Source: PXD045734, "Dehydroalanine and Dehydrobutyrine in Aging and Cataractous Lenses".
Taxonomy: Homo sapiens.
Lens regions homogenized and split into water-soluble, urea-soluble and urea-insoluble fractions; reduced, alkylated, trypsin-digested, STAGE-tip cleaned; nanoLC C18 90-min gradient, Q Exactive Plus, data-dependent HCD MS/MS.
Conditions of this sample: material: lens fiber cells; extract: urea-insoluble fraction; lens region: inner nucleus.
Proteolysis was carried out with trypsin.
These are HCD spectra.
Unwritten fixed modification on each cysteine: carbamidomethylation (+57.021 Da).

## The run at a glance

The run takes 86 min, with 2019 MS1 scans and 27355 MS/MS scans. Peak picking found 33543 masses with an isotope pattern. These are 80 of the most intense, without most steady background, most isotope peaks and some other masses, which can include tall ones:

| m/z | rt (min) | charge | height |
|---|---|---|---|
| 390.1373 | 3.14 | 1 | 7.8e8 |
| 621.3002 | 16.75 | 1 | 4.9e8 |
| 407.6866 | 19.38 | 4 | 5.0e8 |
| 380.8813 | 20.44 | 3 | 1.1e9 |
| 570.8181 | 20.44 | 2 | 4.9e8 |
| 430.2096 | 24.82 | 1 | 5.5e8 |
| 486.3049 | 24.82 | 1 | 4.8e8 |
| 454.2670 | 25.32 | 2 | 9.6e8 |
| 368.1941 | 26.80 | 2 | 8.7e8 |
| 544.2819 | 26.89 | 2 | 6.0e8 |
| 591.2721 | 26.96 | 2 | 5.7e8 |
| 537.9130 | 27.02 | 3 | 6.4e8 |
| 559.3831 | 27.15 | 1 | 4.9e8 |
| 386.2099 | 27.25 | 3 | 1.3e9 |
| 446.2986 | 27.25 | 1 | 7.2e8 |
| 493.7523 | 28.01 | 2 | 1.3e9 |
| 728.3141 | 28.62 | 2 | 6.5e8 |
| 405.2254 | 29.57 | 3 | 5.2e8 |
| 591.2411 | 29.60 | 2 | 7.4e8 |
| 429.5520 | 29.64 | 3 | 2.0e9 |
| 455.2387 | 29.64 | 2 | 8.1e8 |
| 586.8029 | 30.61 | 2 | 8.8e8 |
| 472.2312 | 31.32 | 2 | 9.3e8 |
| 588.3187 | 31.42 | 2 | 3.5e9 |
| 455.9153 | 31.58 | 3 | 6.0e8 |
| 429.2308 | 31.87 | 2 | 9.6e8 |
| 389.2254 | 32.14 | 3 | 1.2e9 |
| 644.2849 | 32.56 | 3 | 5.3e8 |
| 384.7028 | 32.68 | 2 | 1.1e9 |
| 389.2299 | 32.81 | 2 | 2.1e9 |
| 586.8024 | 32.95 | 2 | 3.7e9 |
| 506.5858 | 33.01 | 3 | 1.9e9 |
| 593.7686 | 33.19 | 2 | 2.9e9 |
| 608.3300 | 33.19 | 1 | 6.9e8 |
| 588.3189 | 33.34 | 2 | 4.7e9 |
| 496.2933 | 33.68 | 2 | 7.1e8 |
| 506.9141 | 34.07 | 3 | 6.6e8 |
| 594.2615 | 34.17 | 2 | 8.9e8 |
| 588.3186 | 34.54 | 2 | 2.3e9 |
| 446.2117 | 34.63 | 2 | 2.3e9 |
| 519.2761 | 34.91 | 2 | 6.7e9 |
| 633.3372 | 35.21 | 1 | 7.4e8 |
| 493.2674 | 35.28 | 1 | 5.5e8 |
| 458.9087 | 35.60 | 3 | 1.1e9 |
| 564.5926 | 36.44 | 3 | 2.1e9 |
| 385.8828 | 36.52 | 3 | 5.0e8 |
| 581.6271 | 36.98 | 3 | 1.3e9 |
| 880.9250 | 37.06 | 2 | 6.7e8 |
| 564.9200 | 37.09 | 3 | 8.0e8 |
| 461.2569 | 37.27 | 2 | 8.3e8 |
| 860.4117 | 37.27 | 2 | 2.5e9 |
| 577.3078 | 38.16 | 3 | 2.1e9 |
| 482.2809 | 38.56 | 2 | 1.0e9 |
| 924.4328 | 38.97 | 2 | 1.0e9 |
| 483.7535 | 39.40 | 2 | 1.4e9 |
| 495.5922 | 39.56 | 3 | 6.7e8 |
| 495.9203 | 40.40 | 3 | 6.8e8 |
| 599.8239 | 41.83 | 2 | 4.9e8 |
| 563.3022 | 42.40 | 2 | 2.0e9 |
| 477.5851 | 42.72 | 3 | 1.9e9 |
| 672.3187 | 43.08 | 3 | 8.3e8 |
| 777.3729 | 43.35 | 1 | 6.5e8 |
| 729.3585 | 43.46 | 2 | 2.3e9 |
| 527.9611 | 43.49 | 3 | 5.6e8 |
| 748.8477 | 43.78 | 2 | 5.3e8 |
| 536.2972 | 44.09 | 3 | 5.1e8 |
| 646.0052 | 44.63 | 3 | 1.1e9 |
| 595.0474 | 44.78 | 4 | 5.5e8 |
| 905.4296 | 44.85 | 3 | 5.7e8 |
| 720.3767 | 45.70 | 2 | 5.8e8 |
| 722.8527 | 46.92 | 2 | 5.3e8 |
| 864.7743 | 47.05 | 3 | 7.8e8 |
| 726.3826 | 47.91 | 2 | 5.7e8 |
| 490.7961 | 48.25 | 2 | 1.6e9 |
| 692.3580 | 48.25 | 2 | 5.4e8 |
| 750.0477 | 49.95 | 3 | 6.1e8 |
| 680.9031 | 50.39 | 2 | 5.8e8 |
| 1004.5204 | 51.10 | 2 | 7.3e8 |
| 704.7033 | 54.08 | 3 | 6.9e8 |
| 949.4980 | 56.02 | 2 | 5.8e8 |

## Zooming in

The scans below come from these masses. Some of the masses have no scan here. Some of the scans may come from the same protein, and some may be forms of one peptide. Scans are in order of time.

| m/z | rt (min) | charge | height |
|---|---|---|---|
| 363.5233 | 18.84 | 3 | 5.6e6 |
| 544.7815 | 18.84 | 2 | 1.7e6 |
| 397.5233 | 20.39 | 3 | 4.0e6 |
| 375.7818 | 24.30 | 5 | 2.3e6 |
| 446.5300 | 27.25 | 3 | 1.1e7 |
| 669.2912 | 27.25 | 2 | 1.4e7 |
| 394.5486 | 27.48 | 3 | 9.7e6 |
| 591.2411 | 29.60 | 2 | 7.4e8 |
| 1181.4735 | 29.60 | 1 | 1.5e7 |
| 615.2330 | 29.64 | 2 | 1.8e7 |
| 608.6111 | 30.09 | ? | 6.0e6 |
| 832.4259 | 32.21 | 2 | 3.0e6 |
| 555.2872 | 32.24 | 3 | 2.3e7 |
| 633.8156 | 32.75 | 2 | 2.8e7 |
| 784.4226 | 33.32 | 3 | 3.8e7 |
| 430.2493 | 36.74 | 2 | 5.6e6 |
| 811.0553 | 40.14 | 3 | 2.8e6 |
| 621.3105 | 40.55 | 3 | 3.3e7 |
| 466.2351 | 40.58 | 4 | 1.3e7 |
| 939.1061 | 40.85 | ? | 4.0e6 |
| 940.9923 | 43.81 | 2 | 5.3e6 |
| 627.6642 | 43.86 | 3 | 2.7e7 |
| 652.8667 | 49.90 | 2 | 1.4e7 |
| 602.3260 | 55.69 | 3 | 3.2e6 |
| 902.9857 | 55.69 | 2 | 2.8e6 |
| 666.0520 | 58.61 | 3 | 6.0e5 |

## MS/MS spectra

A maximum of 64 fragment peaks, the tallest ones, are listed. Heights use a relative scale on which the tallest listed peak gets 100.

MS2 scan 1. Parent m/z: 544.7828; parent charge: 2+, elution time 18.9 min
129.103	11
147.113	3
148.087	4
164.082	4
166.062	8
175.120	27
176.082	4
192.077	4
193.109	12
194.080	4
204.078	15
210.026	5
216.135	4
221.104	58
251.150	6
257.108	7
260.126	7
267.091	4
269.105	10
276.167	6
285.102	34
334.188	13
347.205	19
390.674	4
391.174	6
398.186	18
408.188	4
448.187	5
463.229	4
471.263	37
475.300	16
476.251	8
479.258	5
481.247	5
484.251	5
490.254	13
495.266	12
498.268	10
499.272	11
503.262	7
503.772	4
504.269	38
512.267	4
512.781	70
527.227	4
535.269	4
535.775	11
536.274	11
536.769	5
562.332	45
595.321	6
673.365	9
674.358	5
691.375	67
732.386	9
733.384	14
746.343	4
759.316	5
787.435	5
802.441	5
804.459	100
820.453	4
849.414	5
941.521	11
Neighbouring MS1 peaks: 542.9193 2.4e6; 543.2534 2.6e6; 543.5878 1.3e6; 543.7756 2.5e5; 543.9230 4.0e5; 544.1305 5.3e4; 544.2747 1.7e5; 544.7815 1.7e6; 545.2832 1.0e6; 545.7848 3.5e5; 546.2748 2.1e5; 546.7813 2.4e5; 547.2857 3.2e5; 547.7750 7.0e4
Potential peptides:
1) M[Oxidation]HLESKATR [99%]
Source protein: Phakinin (BFSP2, Q13515)
Assigned peaks: 175.120 [y1]; 216.135 [internal SK]; 221.104 [b2-CH4SO]; 251.150 [internal HL]; 257.108 [a2]; 267.091 [b2-H2O]; 276.167 [y2]; 285.102 [b2]; 334.188 [b3-CH4SO]; 347.205 [y3]; 398.186 [b3]; 463.229 [b4-CH4SO]; 471.263 [y8²⁺]; 475.300 [y4]; 512.781 [prec-CH4SO²⁺]; 527.227 [b4]; 535.775 [prec-H2O²⁺]; 536.274 [prec-H2O²⁺ iso1]; 562.332 [y5]; 673.365 [y6-H2O]; 691.375 [y6]; 787.435 [y7-NH3]; 804.459 [y7]; 941.521 [y8]

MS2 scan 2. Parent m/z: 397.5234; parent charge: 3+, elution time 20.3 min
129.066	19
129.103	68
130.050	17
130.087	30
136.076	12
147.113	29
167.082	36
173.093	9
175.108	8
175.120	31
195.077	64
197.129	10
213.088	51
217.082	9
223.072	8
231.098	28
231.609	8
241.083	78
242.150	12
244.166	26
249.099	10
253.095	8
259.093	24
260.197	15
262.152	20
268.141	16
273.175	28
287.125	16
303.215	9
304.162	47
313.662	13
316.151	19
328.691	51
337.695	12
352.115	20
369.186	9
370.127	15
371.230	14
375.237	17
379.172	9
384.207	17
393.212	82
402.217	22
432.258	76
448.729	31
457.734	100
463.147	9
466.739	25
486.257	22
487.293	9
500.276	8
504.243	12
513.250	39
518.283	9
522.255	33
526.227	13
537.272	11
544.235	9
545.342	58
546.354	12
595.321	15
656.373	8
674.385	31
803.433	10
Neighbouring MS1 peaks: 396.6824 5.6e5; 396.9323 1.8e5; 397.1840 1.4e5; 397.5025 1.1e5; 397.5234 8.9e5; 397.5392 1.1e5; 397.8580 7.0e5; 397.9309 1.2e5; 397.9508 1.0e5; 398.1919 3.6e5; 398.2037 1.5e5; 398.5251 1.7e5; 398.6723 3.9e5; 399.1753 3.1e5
Potential peptides:
1) EEEERWR[Deamidated]R [55%]
2) EEEER[Deamidated]WRR [30%]
The site of the modification is ambiguous.
Source protein: Formin-binding protein 4 (FNBP4, Q8N3X1)
Assigned peaks (best match): 175.120 [y1]; 231.098 [a2]; 241.083 [b2-H2O]; 259.093 [b2]; 337.695 [y4²⁺]; 370.127 [b3-H2O]; 393.212 [y5-H2O²⁺]; 402.217 [y5²⁺]; 457.734 [y6-H2O²⁺]; 466.739 [y6²⁺]; 500.276 [y3-H2O]; 518.283 [y3]; 522.255 [y7-H2O²⁺]; 544.235 [internal EEER]; 656.373 [y4-H2O]; 674.385 [y4]; 803.433 [y5]

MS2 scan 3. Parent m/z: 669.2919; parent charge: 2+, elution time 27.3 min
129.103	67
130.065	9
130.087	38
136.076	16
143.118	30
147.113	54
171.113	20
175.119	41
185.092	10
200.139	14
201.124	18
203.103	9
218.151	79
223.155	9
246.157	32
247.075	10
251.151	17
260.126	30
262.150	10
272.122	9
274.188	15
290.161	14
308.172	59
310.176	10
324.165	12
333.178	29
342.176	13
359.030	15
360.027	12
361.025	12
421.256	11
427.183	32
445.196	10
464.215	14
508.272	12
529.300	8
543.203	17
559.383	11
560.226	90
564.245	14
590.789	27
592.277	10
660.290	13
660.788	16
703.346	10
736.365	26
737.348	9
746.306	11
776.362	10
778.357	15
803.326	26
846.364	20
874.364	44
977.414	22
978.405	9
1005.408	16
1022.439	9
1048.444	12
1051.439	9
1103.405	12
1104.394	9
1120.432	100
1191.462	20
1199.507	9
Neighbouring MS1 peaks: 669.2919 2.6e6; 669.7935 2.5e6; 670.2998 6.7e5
Potential peptides:
1) RCQDWGAMDAK [99%]
Source protein: Gamma-crystallin C (CRYGC, P07315)
Assigned peaks: 129.103 [y1-H2O]; 130.087 [y1-NH3]; 147.113 [y1]; 200.139 [y2-H2O]; 201.124 [y2-NH3]; 218.151 [y2]; 247.075 [internal MD]; 333.178 [y3]; 445.196 [b3]; 464.215 [y4]; 543.203 [b4-NH3]; 560.226 [b4]; 592.277 [y6]; 660.290 [prec-H2O²⁺]; 660.788 [prec-H2O²⁺ iso1]; 746.306 [b5]; 778.357 [y7]; 803.326 [b6]; 846.364 [a7]; 874.364 [b7]; 977.414 [a8]; 1005.408 [b8]; 1103.405 [b9-NH3]; 1120.432 [b9]; 1191.462 [b10]

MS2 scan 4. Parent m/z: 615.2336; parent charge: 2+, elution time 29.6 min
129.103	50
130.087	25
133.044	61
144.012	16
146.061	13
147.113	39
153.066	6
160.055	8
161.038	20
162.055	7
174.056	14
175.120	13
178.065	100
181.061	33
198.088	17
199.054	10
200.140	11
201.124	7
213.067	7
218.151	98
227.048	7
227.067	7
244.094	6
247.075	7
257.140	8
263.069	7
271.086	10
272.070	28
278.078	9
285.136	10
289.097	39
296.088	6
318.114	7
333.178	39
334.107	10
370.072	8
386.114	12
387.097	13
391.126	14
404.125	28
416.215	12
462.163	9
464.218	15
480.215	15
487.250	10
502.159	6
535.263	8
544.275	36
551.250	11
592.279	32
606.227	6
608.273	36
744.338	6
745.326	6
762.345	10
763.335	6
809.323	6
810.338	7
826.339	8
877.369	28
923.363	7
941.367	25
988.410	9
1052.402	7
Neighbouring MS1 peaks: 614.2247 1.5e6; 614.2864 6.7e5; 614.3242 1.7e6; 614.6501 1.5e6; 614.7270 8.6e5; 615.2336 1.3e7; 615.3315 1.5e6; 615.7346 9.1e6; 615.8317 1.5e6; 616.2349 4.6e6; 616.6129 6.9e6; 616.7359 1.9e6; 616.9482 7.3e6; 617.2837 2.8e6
Relative to scan 3, this peptide measures about 108.12 Da lighter. Shared peaks include that scan's y1, y2 and y3.
Potential peptides:
1) CQDW[Dioxidation]GAM[Oxidation]DAK [90%]
Source protein: Gamma-crystallin C (CRYGC, P07315)
Assigned peaks: 129.103 [y1-H2O]; 130.087 [y1-NH3]; 133.044 [a1]; 147.113 [y1]; 200.140 [y2-H2O]; 201.124 [y2-NH3]; 218.151 [y2]; 244.094 [internal QD]; 263.069 [internal M[Oxidation]D]; 271.086 [b2-H2O]; 272.070 [b2-NH3]; 289.097 [b2]; 333.178 [y3]; 334.107 [internal DW[Dioxidation]]; 386.114 [b3-H2O]; 387.097 [b3-NH3]; 391.126 [internal DW[Dioxidation]G]; 404.125 [b3]; 416.215 [y4-CH4SO]; 462.163 [internal QDW[Dioxidation]]; 480.215 [y4]; 487.250 [y5-CH4SO]; 544.275 [y6-CH4SO]; 551.250 [y5]; 606.227 [prec-H2O²⁺]; 608.273 [y6]; 762.345 [y7-CH4SO]; 809.323 [y7-NH3]; 826.339 [y7]; 877.369 [y8-CH4SO]; 923.363 [y8-H2O]; 941.367 [y8]; 1052.402 [y9-NH3]

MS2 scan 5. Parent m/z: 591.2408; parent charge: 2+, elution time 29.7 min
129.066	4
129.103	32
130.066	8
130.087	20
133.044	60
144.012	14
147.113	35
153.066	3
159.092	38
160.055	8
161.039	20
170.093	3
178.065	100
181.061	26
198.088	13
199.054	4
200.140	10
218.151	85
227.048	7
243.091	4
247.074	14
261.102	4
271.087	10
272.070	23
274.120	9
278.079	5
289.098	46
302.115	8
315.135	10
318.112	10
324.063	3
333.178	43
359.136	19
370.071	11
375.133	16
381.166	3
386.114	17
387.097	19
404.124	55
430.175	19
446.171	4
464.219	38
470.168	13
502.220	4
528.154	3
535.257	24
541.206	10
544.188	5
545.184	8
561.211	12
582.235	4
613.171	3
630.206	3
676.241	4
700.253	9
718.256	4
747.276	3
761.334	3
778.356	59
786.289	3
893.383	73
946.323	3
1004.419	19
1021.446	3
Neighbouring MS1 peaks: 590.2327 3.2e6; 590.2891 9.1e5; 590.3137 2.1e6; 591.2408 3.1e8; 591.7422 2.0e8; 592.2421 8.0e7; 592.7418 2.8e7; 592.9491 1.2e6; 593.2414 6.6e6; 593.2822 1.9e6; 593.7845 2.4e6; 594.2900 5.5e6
Compared with scan 3, this peptide measures about 156.10 Da lighter. The peaks in common include scan 3's y1, y2, y3, y4 and y7. Moved by the same mass: that scan's b3 to 289.098 (b2 here), b4 to 404.124 (b3 here).
Potential peptides:
1) CQDWGAMDAK [99%]
Source protein: Gamma-crystallin C (CRYGC, P07315)
Assigned peaks: 129.066 [internal GA]; 129.103 [y1-H2O]; 130.087 [y1-NH3]; 133.044 [a1]; 147.113 [y1]; 159.092 [Imm-W]; 200.140 [y2-H2O]; 218.151 [y2]; 247.074 [internal MD]; 261.102 [a2]; 271.087 [b2-H2O]; 272.070 [b2-NH3]; 274.120 [internal DW-CO]; 289.098 [b2]; 302.115 [internal DW]; 318.112 [internal AMD]; 333.178 [y3]; 359.136 [internal DWG]; 375.133 [internal GAMD]; 381.166 [y7-NH3²⁺]; 386.114 [b3-H2O]; 387.097 [b3-NH3]; 404.124 [b3]; 430.175 [internal QDW]; 464.219 [y4]; 502.220 [y9-H2O²⁺]; 535.257 [y5]; 582.235 [prec-H2O²⁺]; 700.253 [b6-H2O]; 761.334 [y7-NH3]; 778.356 [y7]; 893.383 [y8]; 946.323 [b8-H2O]; 1004.419 [y9-NH3]; 1021.446 [y9]

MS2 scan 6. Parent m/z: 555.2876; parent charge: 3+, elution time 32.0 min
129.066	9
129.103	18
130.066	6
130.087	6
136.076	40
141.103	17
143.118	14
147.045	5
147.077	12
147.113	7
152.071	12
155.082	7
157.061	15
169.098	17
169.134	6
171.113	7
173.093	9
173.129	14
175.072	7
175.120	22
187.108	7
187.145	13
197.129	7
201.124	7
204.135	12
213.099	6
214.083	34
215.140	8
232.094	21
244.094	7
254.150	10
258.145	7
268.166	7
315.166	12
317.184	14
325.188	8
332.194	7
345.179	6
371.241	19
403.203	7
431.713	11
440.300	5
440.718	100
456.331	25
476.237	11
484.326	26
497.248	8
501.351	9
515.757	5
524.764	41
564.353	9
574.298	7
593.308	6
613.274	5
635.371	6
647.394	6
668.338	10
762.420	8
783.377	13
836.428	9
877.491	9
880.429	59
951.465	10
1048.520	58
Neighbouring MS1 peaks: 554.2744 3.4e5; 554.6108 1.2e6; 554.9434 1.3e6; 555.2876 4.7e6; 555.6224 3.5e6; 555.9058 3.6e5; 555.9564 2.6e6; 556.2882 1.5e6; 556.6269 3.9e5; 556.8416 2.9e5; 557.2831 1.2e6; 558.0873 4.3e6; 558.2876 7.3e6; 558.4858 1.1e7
Potential peptides:
1) SSGLATVPAPGLERDHG [99%]
Source protein: Phakinin (BFSP2, Q13515)
Assigned peaks: 141.103 [internal PA-CO]; 143.118 [internal GL-CO]; 147.077 [a2]; 155.082 [internal PG]; 157.061 [b2-H2O]; 169.098 [internal PA]; 169.134 [internal VP-CO]; 171.113 [internal GL]; 173.093 [internal AT]; 173.129 [internal TV-CO]; 175.072 [b2]; 197.129 [internal VP]; 201.124 [internal TV]; 213.099 [y2]; 214.083 [b3-H2O]; 232.094 [b3]; 258.145 [internal SGL]; 268.166 [internal VPA]; 317.184 [a4]; 345.179 [b4]; 431.713 [y8-H2O²⁺]; 440.718 [y8²⁺]; 476.237 [y9²⁺]; 515.757 [y10-H2O²⁺]; 524.764 [y10²⁺]; 574.298 [y11²⁺]; 613.274 [y5]; 668.338 [internal PGLERD]; 783.377 [y7]; 880.429 [y8]; 951.465 [y9]; 1048.520 [y10]

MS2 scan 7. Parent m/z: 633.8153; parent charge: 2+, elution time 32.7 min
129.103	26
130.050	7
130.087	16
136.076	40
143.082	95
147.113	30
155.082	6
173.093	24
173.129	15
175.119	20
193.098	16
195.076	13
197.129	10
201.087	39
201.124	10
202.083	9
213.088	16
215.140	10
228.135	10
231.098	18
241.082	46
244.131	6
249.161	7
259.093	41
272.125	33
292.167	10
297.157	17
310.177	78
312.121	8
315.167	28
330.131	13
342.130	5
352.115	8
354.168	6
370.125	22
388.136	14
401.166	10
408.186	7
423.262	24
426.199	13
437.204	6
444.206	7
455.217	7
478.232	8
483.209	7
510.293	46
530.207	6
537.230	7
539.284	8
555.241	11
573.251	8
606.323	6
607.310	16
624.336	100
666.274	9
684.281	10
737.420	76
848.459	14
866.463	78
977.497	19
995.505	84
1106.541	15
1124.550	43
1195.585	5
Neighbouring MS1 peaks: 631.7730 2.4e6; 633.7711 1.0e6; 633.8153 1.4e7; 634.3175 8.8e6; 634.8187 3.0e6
Potential peptides:
1) AAEEEINSLYK [99%]
Source protein: Phakinin (BFSP2, Q13515)
Assigned peaks: 129.103 [y1-H2O]; 130.087 [y1-NH3]; 136.076 [Imm-Y]; 143.082 [b2]; 147.113 [y1]; 173.093 [internal AE-CO]; 173.129 [internal SL-CO]; 201.087 [internal AE]; 201.124 [internal SL]; 202.083 [internal NS]; 228.135 [internal IN]; 231.098 [internal EE-CO]; 241.082 [internal EE-H2O]; 244.131 [a3]; 259.093 [internal EE]; 272.125 [b3]; 292.167 [y2-H2O]; 297.157 [internal INS-H2O]; 310.177 [y2]; 312.121 [internal AEE-H2O]; 315.167 [internal INS]; 330.131 [internal AEE]; 370.125 [internal EEE-H2O]; 388.136 [internal EEE]; 401.166 [b4]; 423.262 [y3]; 444.206 [internal EINS]; 478.232 [internal NSLY]; 510.293 [y4]; 530.207 [b5]; 606.323 [y5-H2O]; 607.310 [y5-NH3]; 624.336 [y5]; 737.420 [y6]; 848.459 [y7-H2O]; 866.463 [y7]; 977.497 [y8-H2O]; 995.505 [y8]; 1106.541 [y9-H2O]; 1124.550 [y9]; 1195.585 [y10]

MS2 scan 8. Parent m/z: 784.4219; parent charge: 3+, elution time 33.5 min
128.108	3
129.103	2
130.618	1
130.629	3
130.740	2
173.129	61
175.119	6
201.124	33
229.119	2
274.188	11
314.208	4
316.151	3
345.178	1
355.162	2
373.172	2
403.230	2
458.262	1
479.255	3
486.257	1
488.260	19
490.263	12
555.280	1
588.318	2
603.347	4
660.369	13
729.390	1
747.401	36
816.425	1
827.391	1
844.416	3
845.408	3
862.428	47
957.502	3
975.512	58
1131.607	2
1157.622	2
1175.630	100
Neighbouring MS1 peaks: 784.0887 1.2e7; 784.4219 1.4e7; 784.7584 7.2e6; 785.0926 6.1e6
Potential peptides: no peptide assigned

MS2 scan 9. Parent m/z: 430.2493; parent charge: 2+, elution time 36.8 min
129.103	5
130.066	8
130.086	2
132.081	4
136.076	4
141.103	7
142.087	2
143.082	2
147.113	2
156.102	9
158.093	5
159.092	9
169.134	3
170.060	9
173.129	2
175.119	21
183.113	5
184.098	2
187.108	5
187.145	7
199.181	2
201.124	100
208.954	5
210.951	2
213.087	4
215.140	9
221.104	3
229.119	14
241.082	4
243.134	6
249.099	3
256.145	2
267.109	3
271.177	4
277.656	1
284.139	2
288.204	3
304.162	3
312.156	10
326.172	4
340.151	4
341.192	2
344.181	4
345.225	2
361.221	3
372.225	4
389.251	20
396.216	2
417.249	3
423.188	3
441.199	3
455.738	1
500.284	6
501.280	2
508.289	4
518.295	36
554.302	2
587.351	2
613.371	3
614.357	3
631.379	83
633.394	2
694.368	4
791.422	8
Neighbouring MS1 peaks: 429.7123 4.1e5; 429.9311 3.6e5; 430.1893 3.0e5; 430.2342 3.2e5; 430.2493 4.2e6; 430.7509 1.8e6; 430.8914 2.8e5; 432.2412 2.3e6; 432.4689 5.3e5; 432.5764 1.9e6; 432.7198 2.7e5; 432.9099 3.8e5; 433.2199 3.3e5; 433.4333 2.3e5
Potential peptides:
1) DILETIR [99%]
Source protein: Phakinin (BFSP2, Q13515) (or a close relative)
Assigned peaks: 158.093 [y1-NH3]; 175.119 [y1]; 187.145 [internal TI-CO]; 201.124 [a2]; 215.140 [internal TI]; 229.119 [b2]; 243.134 [internal LE]; 271.177 [y2-NH3]; 288.204 [y2]; 326.172 [internal LET-H2O]; 344.181 [internal LET]; 372.225 [y3-NH3]; 389.251 [y3]; 500.284 [y4-H2O]; 518.295 [y4]; 613.371 [y5-H2O]; 614.357 [y5-NH3]; 631.379 [y5]

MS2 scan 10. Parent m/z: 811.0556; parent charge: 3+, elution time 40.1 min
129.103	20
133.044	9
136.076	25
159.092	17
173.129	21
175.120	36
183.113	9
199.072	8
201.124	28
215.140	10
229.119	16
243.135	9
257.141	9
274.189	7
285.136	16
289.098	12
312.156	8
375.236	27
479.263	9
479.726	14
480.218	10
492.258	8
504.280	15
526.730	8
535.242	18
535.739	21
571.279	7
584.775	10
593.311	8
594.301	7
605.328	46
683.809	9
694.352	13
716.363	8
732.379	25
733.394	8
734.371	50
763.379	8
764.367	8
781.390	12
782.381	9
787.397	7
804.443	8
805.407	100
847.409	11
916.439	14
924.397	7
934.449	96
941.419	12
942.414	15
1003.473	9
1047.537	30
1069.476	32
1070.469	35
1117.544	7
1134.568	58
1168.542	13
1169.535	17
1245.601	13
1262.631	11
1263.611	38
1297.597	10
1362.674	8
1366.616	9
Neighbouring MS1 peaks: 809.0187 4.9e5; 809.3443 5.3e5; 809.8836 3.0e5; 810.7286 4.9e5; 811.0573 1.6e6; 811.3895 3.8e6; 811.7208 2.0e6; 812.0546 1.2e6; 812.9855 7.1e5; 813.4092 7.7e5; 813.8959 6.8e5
Potential peptides:
1) VELHNTSCQVQ[Deamidated]SLQ[Deamidated]AETESLR [98%]
Source protein: Phakinin (BFSP2, Q13515)
Assigned peaks: 133.044 [Imm-C(cam)]; 175.120 [y1]; 201.124 [a2]; 215.140 [internal EL-CO]; 229.119 [b2]; 243.135 [internal EL]; 289.098 [internal CQ]; 375.236 [y3]; 479.263 [b4]; 504.280 [y4]; 526.730 [b9-NH3²⁺]; 535.242 [b9²⁺]; 535.739 [b9²⁺ iso1]; 584.775 [b10²⁺]; 593.311 [b5]; 605.328 [y5]; 683.809 [b12-H2O²⁺]; 694.352 [b6]; 716.363 [y6-H2O]; 734.371 [y6]; 763.379 [b7-H2O]; 764.367 [b7-NH3]; 781.390 [b7]; 787.397 [y7-H2O]; 805.407 [y7]; 916.439 [y8-H2O]; 924.397 [b8-NH3]; 934.449 [y8]; 941.419 [b8]; 1047.537 [y9]; 1069.476 [b9]; 1117.544 [y10-NH3]; 1134.568 [y10]; 1168.542 [b10]; 1245.601 [y11-H2O]; 1263.611 [y11]; 1297.597 [b11]; 1362.674 [y12]; 1366.616 [b12-H2O]

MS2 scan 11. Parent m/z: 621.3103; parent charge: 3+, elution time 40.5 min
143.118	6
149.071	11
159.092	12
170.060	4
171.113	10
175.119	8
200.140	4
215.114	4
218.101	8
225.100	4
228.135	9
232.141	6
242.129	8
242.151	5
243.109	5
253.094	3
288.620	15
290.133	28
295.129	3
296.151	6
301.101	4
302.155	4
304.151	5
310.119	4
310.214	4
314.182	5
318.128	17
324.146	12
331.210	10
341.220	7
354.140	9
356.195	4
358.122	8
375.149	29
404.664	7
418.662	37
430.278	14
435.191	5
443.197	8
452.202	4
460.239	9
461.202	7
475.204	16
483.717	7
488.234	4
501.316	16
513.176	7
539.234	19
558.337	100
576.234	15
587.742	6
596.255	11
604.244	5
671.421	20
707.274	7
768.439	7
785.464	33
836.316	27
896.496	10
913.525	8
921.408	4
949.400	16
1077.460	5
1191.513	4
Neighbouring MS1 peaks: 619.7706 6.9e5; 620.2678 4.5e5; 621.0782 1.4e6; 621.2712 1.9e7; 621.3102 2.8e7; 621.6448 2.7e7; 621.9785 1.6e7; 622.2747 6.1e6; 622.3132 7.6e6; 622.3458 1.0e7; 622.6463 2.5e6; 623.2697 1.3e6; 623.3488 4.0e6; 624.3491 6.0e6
Potential peptides:
1) HWHDMELQNLGAVVGR [99%]
Source protein: Phakinin (BFSP2, Q13515)
Assigned peaks: 143.118 [internal LG-CO]; 159.092 [Imm-W]; 171.113 [internal LG]; 175.119 [y1]; 200.140 [internal NL-CO]; 215.114 [y2-NH3]; 225.100 [internal HD-CO]; 228.135 [internal NL]; 232.141 [y2]; 242.151 [internal LQ]; 243.109 [internal QN]; 253.094 [internal HD]; 288.620 [b4²⁺]; 296.151 [a2]; 314.182 [y3-NH3]; 324.146 [b2]; 331.210 [y3]; 341.220 [internal LGAV]; 354.140 [b5²⁺]; 356.195 [internal LQN]; 418.662 [b6²⁺]; 430.278 [y4]; 443.197 [b3-H2O]; 461.202 [b3]; 475.204 [b7²⁺]; 501.316 [y5]; 513.176 [internal HDME]; 539.234 [b8²⁺]; 558.337 [y6]; 576.234 [b4]; 587.742 [b9-NH3²⁺]; 596.255 [b9²⁺]; 671.421 [y7]; 707.274 [b5]; 768.439 [y8-NH3]; 785.464 [y8]; 836.316 [b6]; 896.496 [y9-NH3]; 913.525 [y9]; 921.408 [a7]; 949.400 [b7]; 1077.460 [b8]; 1191.513 [b9]

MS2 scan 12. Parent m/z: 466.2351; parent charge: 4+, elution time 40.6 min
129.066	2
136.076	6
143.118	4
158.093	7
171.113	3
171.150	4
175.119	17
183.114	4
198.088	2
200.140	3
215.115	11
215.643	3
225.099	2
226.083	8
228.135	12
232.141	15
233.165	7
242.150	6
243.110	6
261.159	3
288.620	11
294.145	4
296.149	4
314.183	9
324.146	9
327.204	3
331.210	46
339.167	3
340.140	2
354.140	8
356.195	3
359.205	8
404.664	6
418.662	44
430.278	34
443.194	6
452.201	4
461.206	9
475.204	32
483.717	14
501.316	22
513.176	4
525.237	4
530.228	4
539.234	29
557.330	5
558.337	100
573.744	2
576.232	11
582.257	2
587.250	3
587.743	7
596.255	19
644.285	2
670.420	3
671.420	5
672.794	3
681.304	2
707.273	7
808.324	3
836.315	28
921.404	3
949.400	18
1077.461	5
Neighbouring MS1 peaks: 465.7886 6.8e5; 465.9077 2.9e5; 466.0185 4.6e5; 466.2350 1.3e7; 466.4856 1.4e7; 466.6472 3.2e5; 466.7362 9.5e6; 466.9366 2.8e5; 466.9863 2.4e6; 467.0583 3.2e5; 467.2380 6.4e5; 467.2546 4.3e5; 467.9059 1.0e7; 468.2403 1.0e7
Same neutral mass as scan 11, in a different charge state and at about the same time. Shared peaks include scan 11's b9²⁺, y1, y2, y3, y4, y5, y6 and y7.
Potential peptides:
1) HWHDMELQNLGAVVGR [99%]
Source protein: Phakinin (BFSP2, Q13515)
Assigned peaks: 129.066 [internal GA]; 143.118 [internal LG-CO]; 158.093 [y1-NH3]; 171.113 [internal LG]; 175.119 [y1]; 200.140 [internal NL-CO]; 215.115 [y2-NH3]; 215.643 [y4²⁺]; 228.135 [internal NL]; 232.141 [y2]; 242.150 [internal LQ]; 243.110 [internal QN]; 288.620 [b4²⁺]; 296.149 [a2]; 314.183 [y3-NH3]; 324.146 [b2]; 327.204 [internal GAVV]; 331.210 [y3]; 354.140 [b5²⁺]; 356.195 [internal LQN]; 418.662 [b6²⁺]; 430.278 [y4]; 443.194 [b3-H2O]; 461.206 [b3]; 475.204 [b7²⁺]; 501.316 [y5]; 513.176 [internal HDME]; 530.228 [b8-H2O²⁺]; 539.234 [b8²⁺]; 558.337 [y6]; 576.232 [b4]; 587.250 [b9-H2O²⁺]; 587.743 [b9-NH3²⁺]; 596.255 [b9²⁺]; 644.285 [b10-NH3²⁺]; 671.420 [y7]; 672.794 [b11-NH3²⁺]; 681.304 [b11²⁺]; 707.273 [b5]; 808.324 [a6]; 836.315 [b6]; 921.404 [a7]; 949.400 [b7]; 1077.461 [b8]

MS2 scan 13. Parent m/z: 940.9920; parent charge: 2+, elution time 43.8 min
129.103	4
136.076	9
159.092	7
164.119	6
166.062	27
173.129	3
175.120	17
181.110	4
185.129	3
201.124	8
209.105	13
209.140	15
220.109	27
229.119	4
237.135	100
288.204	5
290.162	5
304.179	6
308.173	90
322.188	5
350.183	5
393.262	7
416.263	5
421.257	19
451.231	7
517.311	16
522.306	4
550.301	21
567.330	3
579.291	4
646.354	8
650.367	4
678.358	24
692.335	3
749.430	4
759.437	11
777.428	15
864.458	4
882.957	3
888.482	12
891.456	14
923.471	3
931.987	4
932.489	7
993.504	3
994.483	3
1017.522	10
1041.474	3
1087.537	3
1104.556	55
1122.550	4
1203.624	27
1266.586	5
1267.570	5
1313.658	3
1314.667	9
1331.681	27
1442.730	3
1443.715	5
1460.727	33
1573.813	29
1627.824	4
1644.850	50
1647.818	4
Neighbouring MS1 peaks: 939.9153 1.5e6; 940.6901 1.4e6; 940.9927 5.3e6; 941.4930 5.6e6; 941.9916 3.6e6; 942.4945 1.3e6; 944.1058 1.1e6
Potential peptides:
1) VHALEQVSQ[Deamidated]ELETQLR [99%]
Source protein: Phakinin (BFSP2, Q13515)
Assigned peaks: 175.120 [y1]; 181.110 [internal HA-CO]; 185.129 [internal AL]; 209.105 [internal HA]; 209.140 [a2]; 237.135 [b2]; 288.204 [y2]; 290.162 [b3-H2O]; 308.173 [b3]; 322.188 [internal HAL]; 393.262 [a4]; 416.263 [y3]; 421.257 [b4]; 451.231 [internal HALE]; 517.311 [y4]; 522.306 [a5]; 550.301 [b5]; 646.354 [y5]; 650.367 [a6]; 678.358 [b6]; 749.430 [a7]; 759.437 [y6]; 777.428 [b7]; 864.458 [b8]; 888.482 [y7]; 891.456 [y15²⁺]; 931.987 [prec-H2O²⁺]; 932.489 [prec-H2O²⁺ iso1]; 993.504 [b9]; 1017.522 [y8]; 1087.537 [y9-NH3]; 1104.556 [y9]; 1122.550 [b10]; 1203.624 [y10]; 1314.667 [y11-NH3]; 1331.681 [y11]; 1460.727 [y12]; 1573.813 [y13]; 1627.824 [y14-NH3]; 1644.850 [y14]

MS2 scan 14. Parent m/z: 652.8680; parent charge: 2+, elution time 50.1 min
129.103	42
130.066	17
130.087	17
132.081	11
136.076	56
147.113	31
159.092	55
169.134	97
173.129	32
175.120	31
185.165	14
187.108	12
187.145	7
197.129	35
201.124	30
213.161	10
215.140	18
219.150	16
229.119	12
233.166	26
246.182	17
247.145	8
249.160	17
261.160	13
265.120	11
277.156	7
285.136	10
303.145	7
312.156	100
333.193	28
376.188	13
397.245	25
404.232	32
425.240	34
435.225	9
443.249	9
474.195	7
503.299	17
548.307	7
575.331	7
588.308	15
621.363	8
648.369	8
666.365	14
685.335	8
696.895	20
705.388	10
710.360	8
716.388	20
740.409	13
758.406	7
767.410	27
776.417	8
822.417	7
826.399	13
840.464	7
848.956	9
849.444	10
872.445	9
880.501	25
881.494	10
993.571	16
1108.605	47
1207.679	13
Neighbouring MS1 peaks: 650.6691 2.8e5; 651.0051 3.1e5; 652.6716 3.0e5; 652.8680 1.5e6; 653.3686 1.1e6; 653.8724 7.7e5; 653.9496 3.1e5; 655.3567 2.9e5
Potential peptides:
1) PVDILTYVAWK [99%]
Source protein: L-lactate dehydrogenase A chain (LDHA, P00338) (or a close relative)
Assigned peaks: 129.103 [y1-H2O]; 130.087 [y1-NH3]; 136.076 [Imm-Y]; 147.113 [y1]; 159.092 [Imm-W]; 169.134 [a2]; 187.145 [internal LT-CO]; 197.129 [b2]; 201.124 [internal DI-CO]; 215.140 [internal LT]; 229.119 [internal DI]; 265.120 [internal TY]; 312.156 [b3]; 333.193 [y2]; 397.245 [a4]; 404.232 [y3]; 425.240 [b4]; 435.225 [internal TYVA]; 443.249 [internal DILT]; 503.299 [y4]; 621.363 [b6-H2O]; 666.365 [y5]; 767.410 [y6]; 880.501 [y7]; 993.571 [y8]; 1108.605 [y9]; 1207.679 [y10]

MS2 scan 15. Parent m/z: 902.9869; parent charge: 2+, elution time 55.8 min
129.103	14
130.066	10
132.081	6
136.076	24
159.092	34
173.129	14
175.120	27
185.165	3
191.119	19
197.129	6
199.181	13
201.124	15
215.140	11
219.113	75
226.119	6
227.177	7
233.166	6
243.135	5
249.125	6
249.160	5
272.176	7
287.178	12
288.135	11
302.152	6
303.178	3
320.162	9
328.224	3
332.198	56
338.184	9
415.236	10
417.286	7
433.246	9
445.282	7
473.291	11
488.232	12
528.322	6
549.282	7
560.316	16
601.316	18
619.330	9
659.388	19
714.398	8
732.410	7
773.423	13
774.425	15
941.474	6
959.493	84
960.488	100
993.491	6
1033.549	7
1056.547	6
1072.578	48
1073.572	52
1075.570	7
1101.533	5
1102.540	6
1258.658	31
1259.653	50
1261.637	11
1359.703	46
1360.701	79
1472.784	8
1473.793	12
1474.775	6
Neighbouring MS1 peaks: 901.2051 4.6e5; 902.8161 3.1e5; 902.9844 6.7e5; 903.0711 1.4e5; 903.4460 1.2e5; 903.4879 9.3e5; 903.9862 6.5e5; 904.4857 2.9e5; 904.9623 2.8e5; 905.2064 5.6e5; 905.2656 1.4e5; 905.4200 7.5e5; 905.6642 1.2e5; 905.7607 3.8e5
Potential peptides:
1) FALITWIGEN[Deamidated]VSGLQR [90%]
Source protein: Coactosin-like protein (COTL1, Q14019)
Assigned peaks: 159.092 [Imm-W]; 175.120 [y1]; 191.119 [a2]; 197.129 [internal IT-H2O]; 199.181 [internal LI-CO]; 215.140 [internal IT]; 219.113 [b2]; 227.177 [internal LI]; 288.135 [internal TW]; 303.178 [y2]; 328.224 [internal LIT]; 332.198 [b3]; 417.286 [a4]; 445.282 [b4]; 473.291 [y4]; 528.322 [b5-H2O]; 560.316 [y5]; 659.388 [y6]; 714.398 [b6-H2O]; 732.410 [b6]; 774.425 [y7]; 960.488 [y9]; 1056.547 [y10-NH3]; 1073.572 [y10]; 1259.653 [y11]; 1360.701 [y12]; 1473.793 [y13]

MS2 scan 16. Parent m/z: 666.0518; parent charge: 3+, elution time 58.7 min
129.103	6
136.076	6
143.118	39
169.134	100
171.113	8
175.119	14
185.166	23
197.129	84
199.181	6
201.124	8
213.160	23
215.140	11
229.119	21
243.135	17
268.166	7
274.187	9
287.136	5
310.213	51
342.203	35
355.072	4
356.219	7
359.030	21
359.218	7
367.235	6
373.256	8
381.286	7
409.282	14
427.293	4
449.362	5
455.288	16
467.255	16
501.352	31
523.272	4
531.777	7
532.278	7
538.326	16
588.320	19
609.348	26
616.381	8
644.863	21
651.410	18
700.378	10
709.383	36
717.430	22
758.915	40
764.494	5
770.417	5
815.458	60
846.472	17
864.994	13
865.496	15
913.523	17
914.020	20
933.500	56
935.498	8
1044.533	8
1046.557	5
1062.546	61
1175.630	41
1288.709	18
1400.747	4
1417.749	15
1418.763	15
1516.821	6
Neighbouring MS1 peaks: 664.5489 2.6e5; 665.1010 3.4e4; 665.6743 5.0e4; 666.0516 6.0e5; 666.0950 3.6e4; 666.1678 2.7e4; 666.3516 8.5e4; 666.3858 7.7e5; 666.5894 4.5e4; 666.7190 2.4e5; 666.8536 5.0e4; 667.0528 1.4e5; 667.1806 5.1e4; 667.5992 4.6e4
Potential peptides:
1) GLPVLVELLQ[Deamidated]SETDKVVR [99%]
Source protein: Splicing regulator ARVCF (ARVCF, O00192)
Assigned peaks: 143.118 [a2]; 169.134 [internal PV-CO]; 171.113 [b2]; 175.119 [y1]; 185.166 [internal VL-CO]; 197.129 [internal PV]; 201.124 [internal VE-CO]; 213.160 [internal VL]; 215.140 [internal EL-CO]; 229.119 [internal VE]; 243.135 [internal EL]; 268.166 [b3]; 274.187 [y2]; 310.213 [internal LPV]; 342.203 [internal LVE]; 356.219 [internal ELL]; 359.218 [y6²⁺]; 367.235 [b4]; 373.256 [y3]; 409.282 [internal PVLV]; 455.288 [internal LVEL]; 467.255 [y8²⁺]; 501.352 [y4]; 531.777 [y9²⁺]; 532.278 [y9²⁺ iso1]; 538.326 [internal PVLVE]; 588.320 [y10²⁺]; 609.348 [y16³⁺]; 616.381 [y5]; 644.863 [y11²⁺]; 651.410 [internal PVLVEL]; 700.378 [y12-H2O²⁺]; 709.383 [y12²⁺]; 717.430 [y6]; 758.915 [y13²⁺]; 815.458 [y14²⁺]; 846.472 [y7]; 864.994 [y15²⁺]; 865.496 [y15²⁺ iso1]; 913.523 [y16²⁺]; 914.020 [y16²⁺ iso1]; 933.500 [y8]; 1044.533 [y9-H2O]; 1062.546 [y9]; 1175.630 [y10]; 1288.709 [y11]; 1417.749 [y12]; 1418.763 [y12 iso1]; 1516.821 [y13]

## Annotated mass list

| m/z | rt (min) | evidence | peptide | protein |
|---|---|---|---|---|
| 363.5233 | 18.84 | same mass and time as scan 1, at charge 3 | M[Oxidation]HLESKATR | BFSP2 |
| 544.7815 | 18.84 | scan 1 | M[Oxidation]HLESKATR | BFSP2 |
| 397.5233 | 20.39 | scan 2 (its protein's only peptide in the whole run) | EEEERWR[Deamidated]R (site uncertain) | FNBP4 (rests on one peptide) |
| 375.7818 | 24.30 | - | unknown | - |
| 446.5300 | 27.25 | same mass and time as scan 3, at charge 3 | RCQDWGAMDAK | CRYGC |
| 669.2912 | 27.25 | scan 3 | RCQDWGAMDAK | CRYGC |
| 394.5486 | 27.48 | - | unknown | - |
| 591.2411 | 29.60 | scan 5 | CQDWGAMDAK | CRYGC |
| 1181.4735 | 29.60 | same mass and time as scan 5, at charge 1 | CQDWGAMDAK | CRYGC |
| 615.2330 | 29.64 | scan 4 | CQDW[Dioxidation]GAM[Oxidation]DAK | CRYGC |
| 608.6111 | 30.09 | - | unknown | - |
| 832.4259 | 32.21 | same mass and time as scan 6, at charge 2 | SSGLATVPAPGLERDHG | BFSP2 |
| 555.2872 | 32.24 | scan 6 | SSGLATVPAPGLERDHG | BFSP2 |
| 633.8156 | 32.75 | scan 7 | AAEEEINSLYK | BFSP2 |
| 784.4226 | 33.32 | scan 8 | unknown | - |
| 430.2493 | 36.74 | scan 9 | DILETIR | BFSP2 (or a close relative) |
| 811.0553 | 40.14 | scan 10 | VELHNTSCQVQ[Deamidated]SLQ[Deamidated]AETESLR | BFSP2 |
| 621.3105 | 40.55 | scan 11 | HWHDMELQNLGAVVGR | BFSP2 |
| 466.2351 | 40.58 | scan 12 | HWHDMELQNLGAVVGR | BFSP2 |
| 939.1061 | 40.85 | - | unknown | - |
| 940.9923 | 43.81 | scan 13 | VHALEQVSQ[Deamidated]ELETQLR | BFSP2 |
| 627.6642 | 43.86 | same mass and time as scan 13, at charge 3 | VHALEQVSQ[Deamidated]ELETQLR | BFSP2 |
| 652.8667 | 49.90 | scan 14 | PVDILTYVAWK | LDHA (or a close relative) |
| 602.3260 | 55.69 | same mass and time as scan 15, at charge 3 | FALITWIGEN[Deamidated]VSGLQR | COTL1 |
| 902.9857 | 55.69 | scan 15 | FALITWIGEN[Deamidated]VSGLQR | COTL1 |
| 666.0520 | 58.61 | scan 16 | GLPVLVELLQ[Deamidated]SETDKVVR | ARVCF |

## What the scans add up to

- Scans 1, 6, 7, 9, 10, 11, 12 and 13: 7 peptides of Phakinin (BFSP2, Q13515). These scans cover residues 90-106, 122-146, 201-211, 270-276, 319-339 and 354-369 of its 415 residues. 1 of the peptides could also come from a close relative.
- Scans 3, 4 and 5: 2 peptides of Gamma-crystallin C (CRYGC, P07315). These scans cover residues 153-163 of its 174 residues.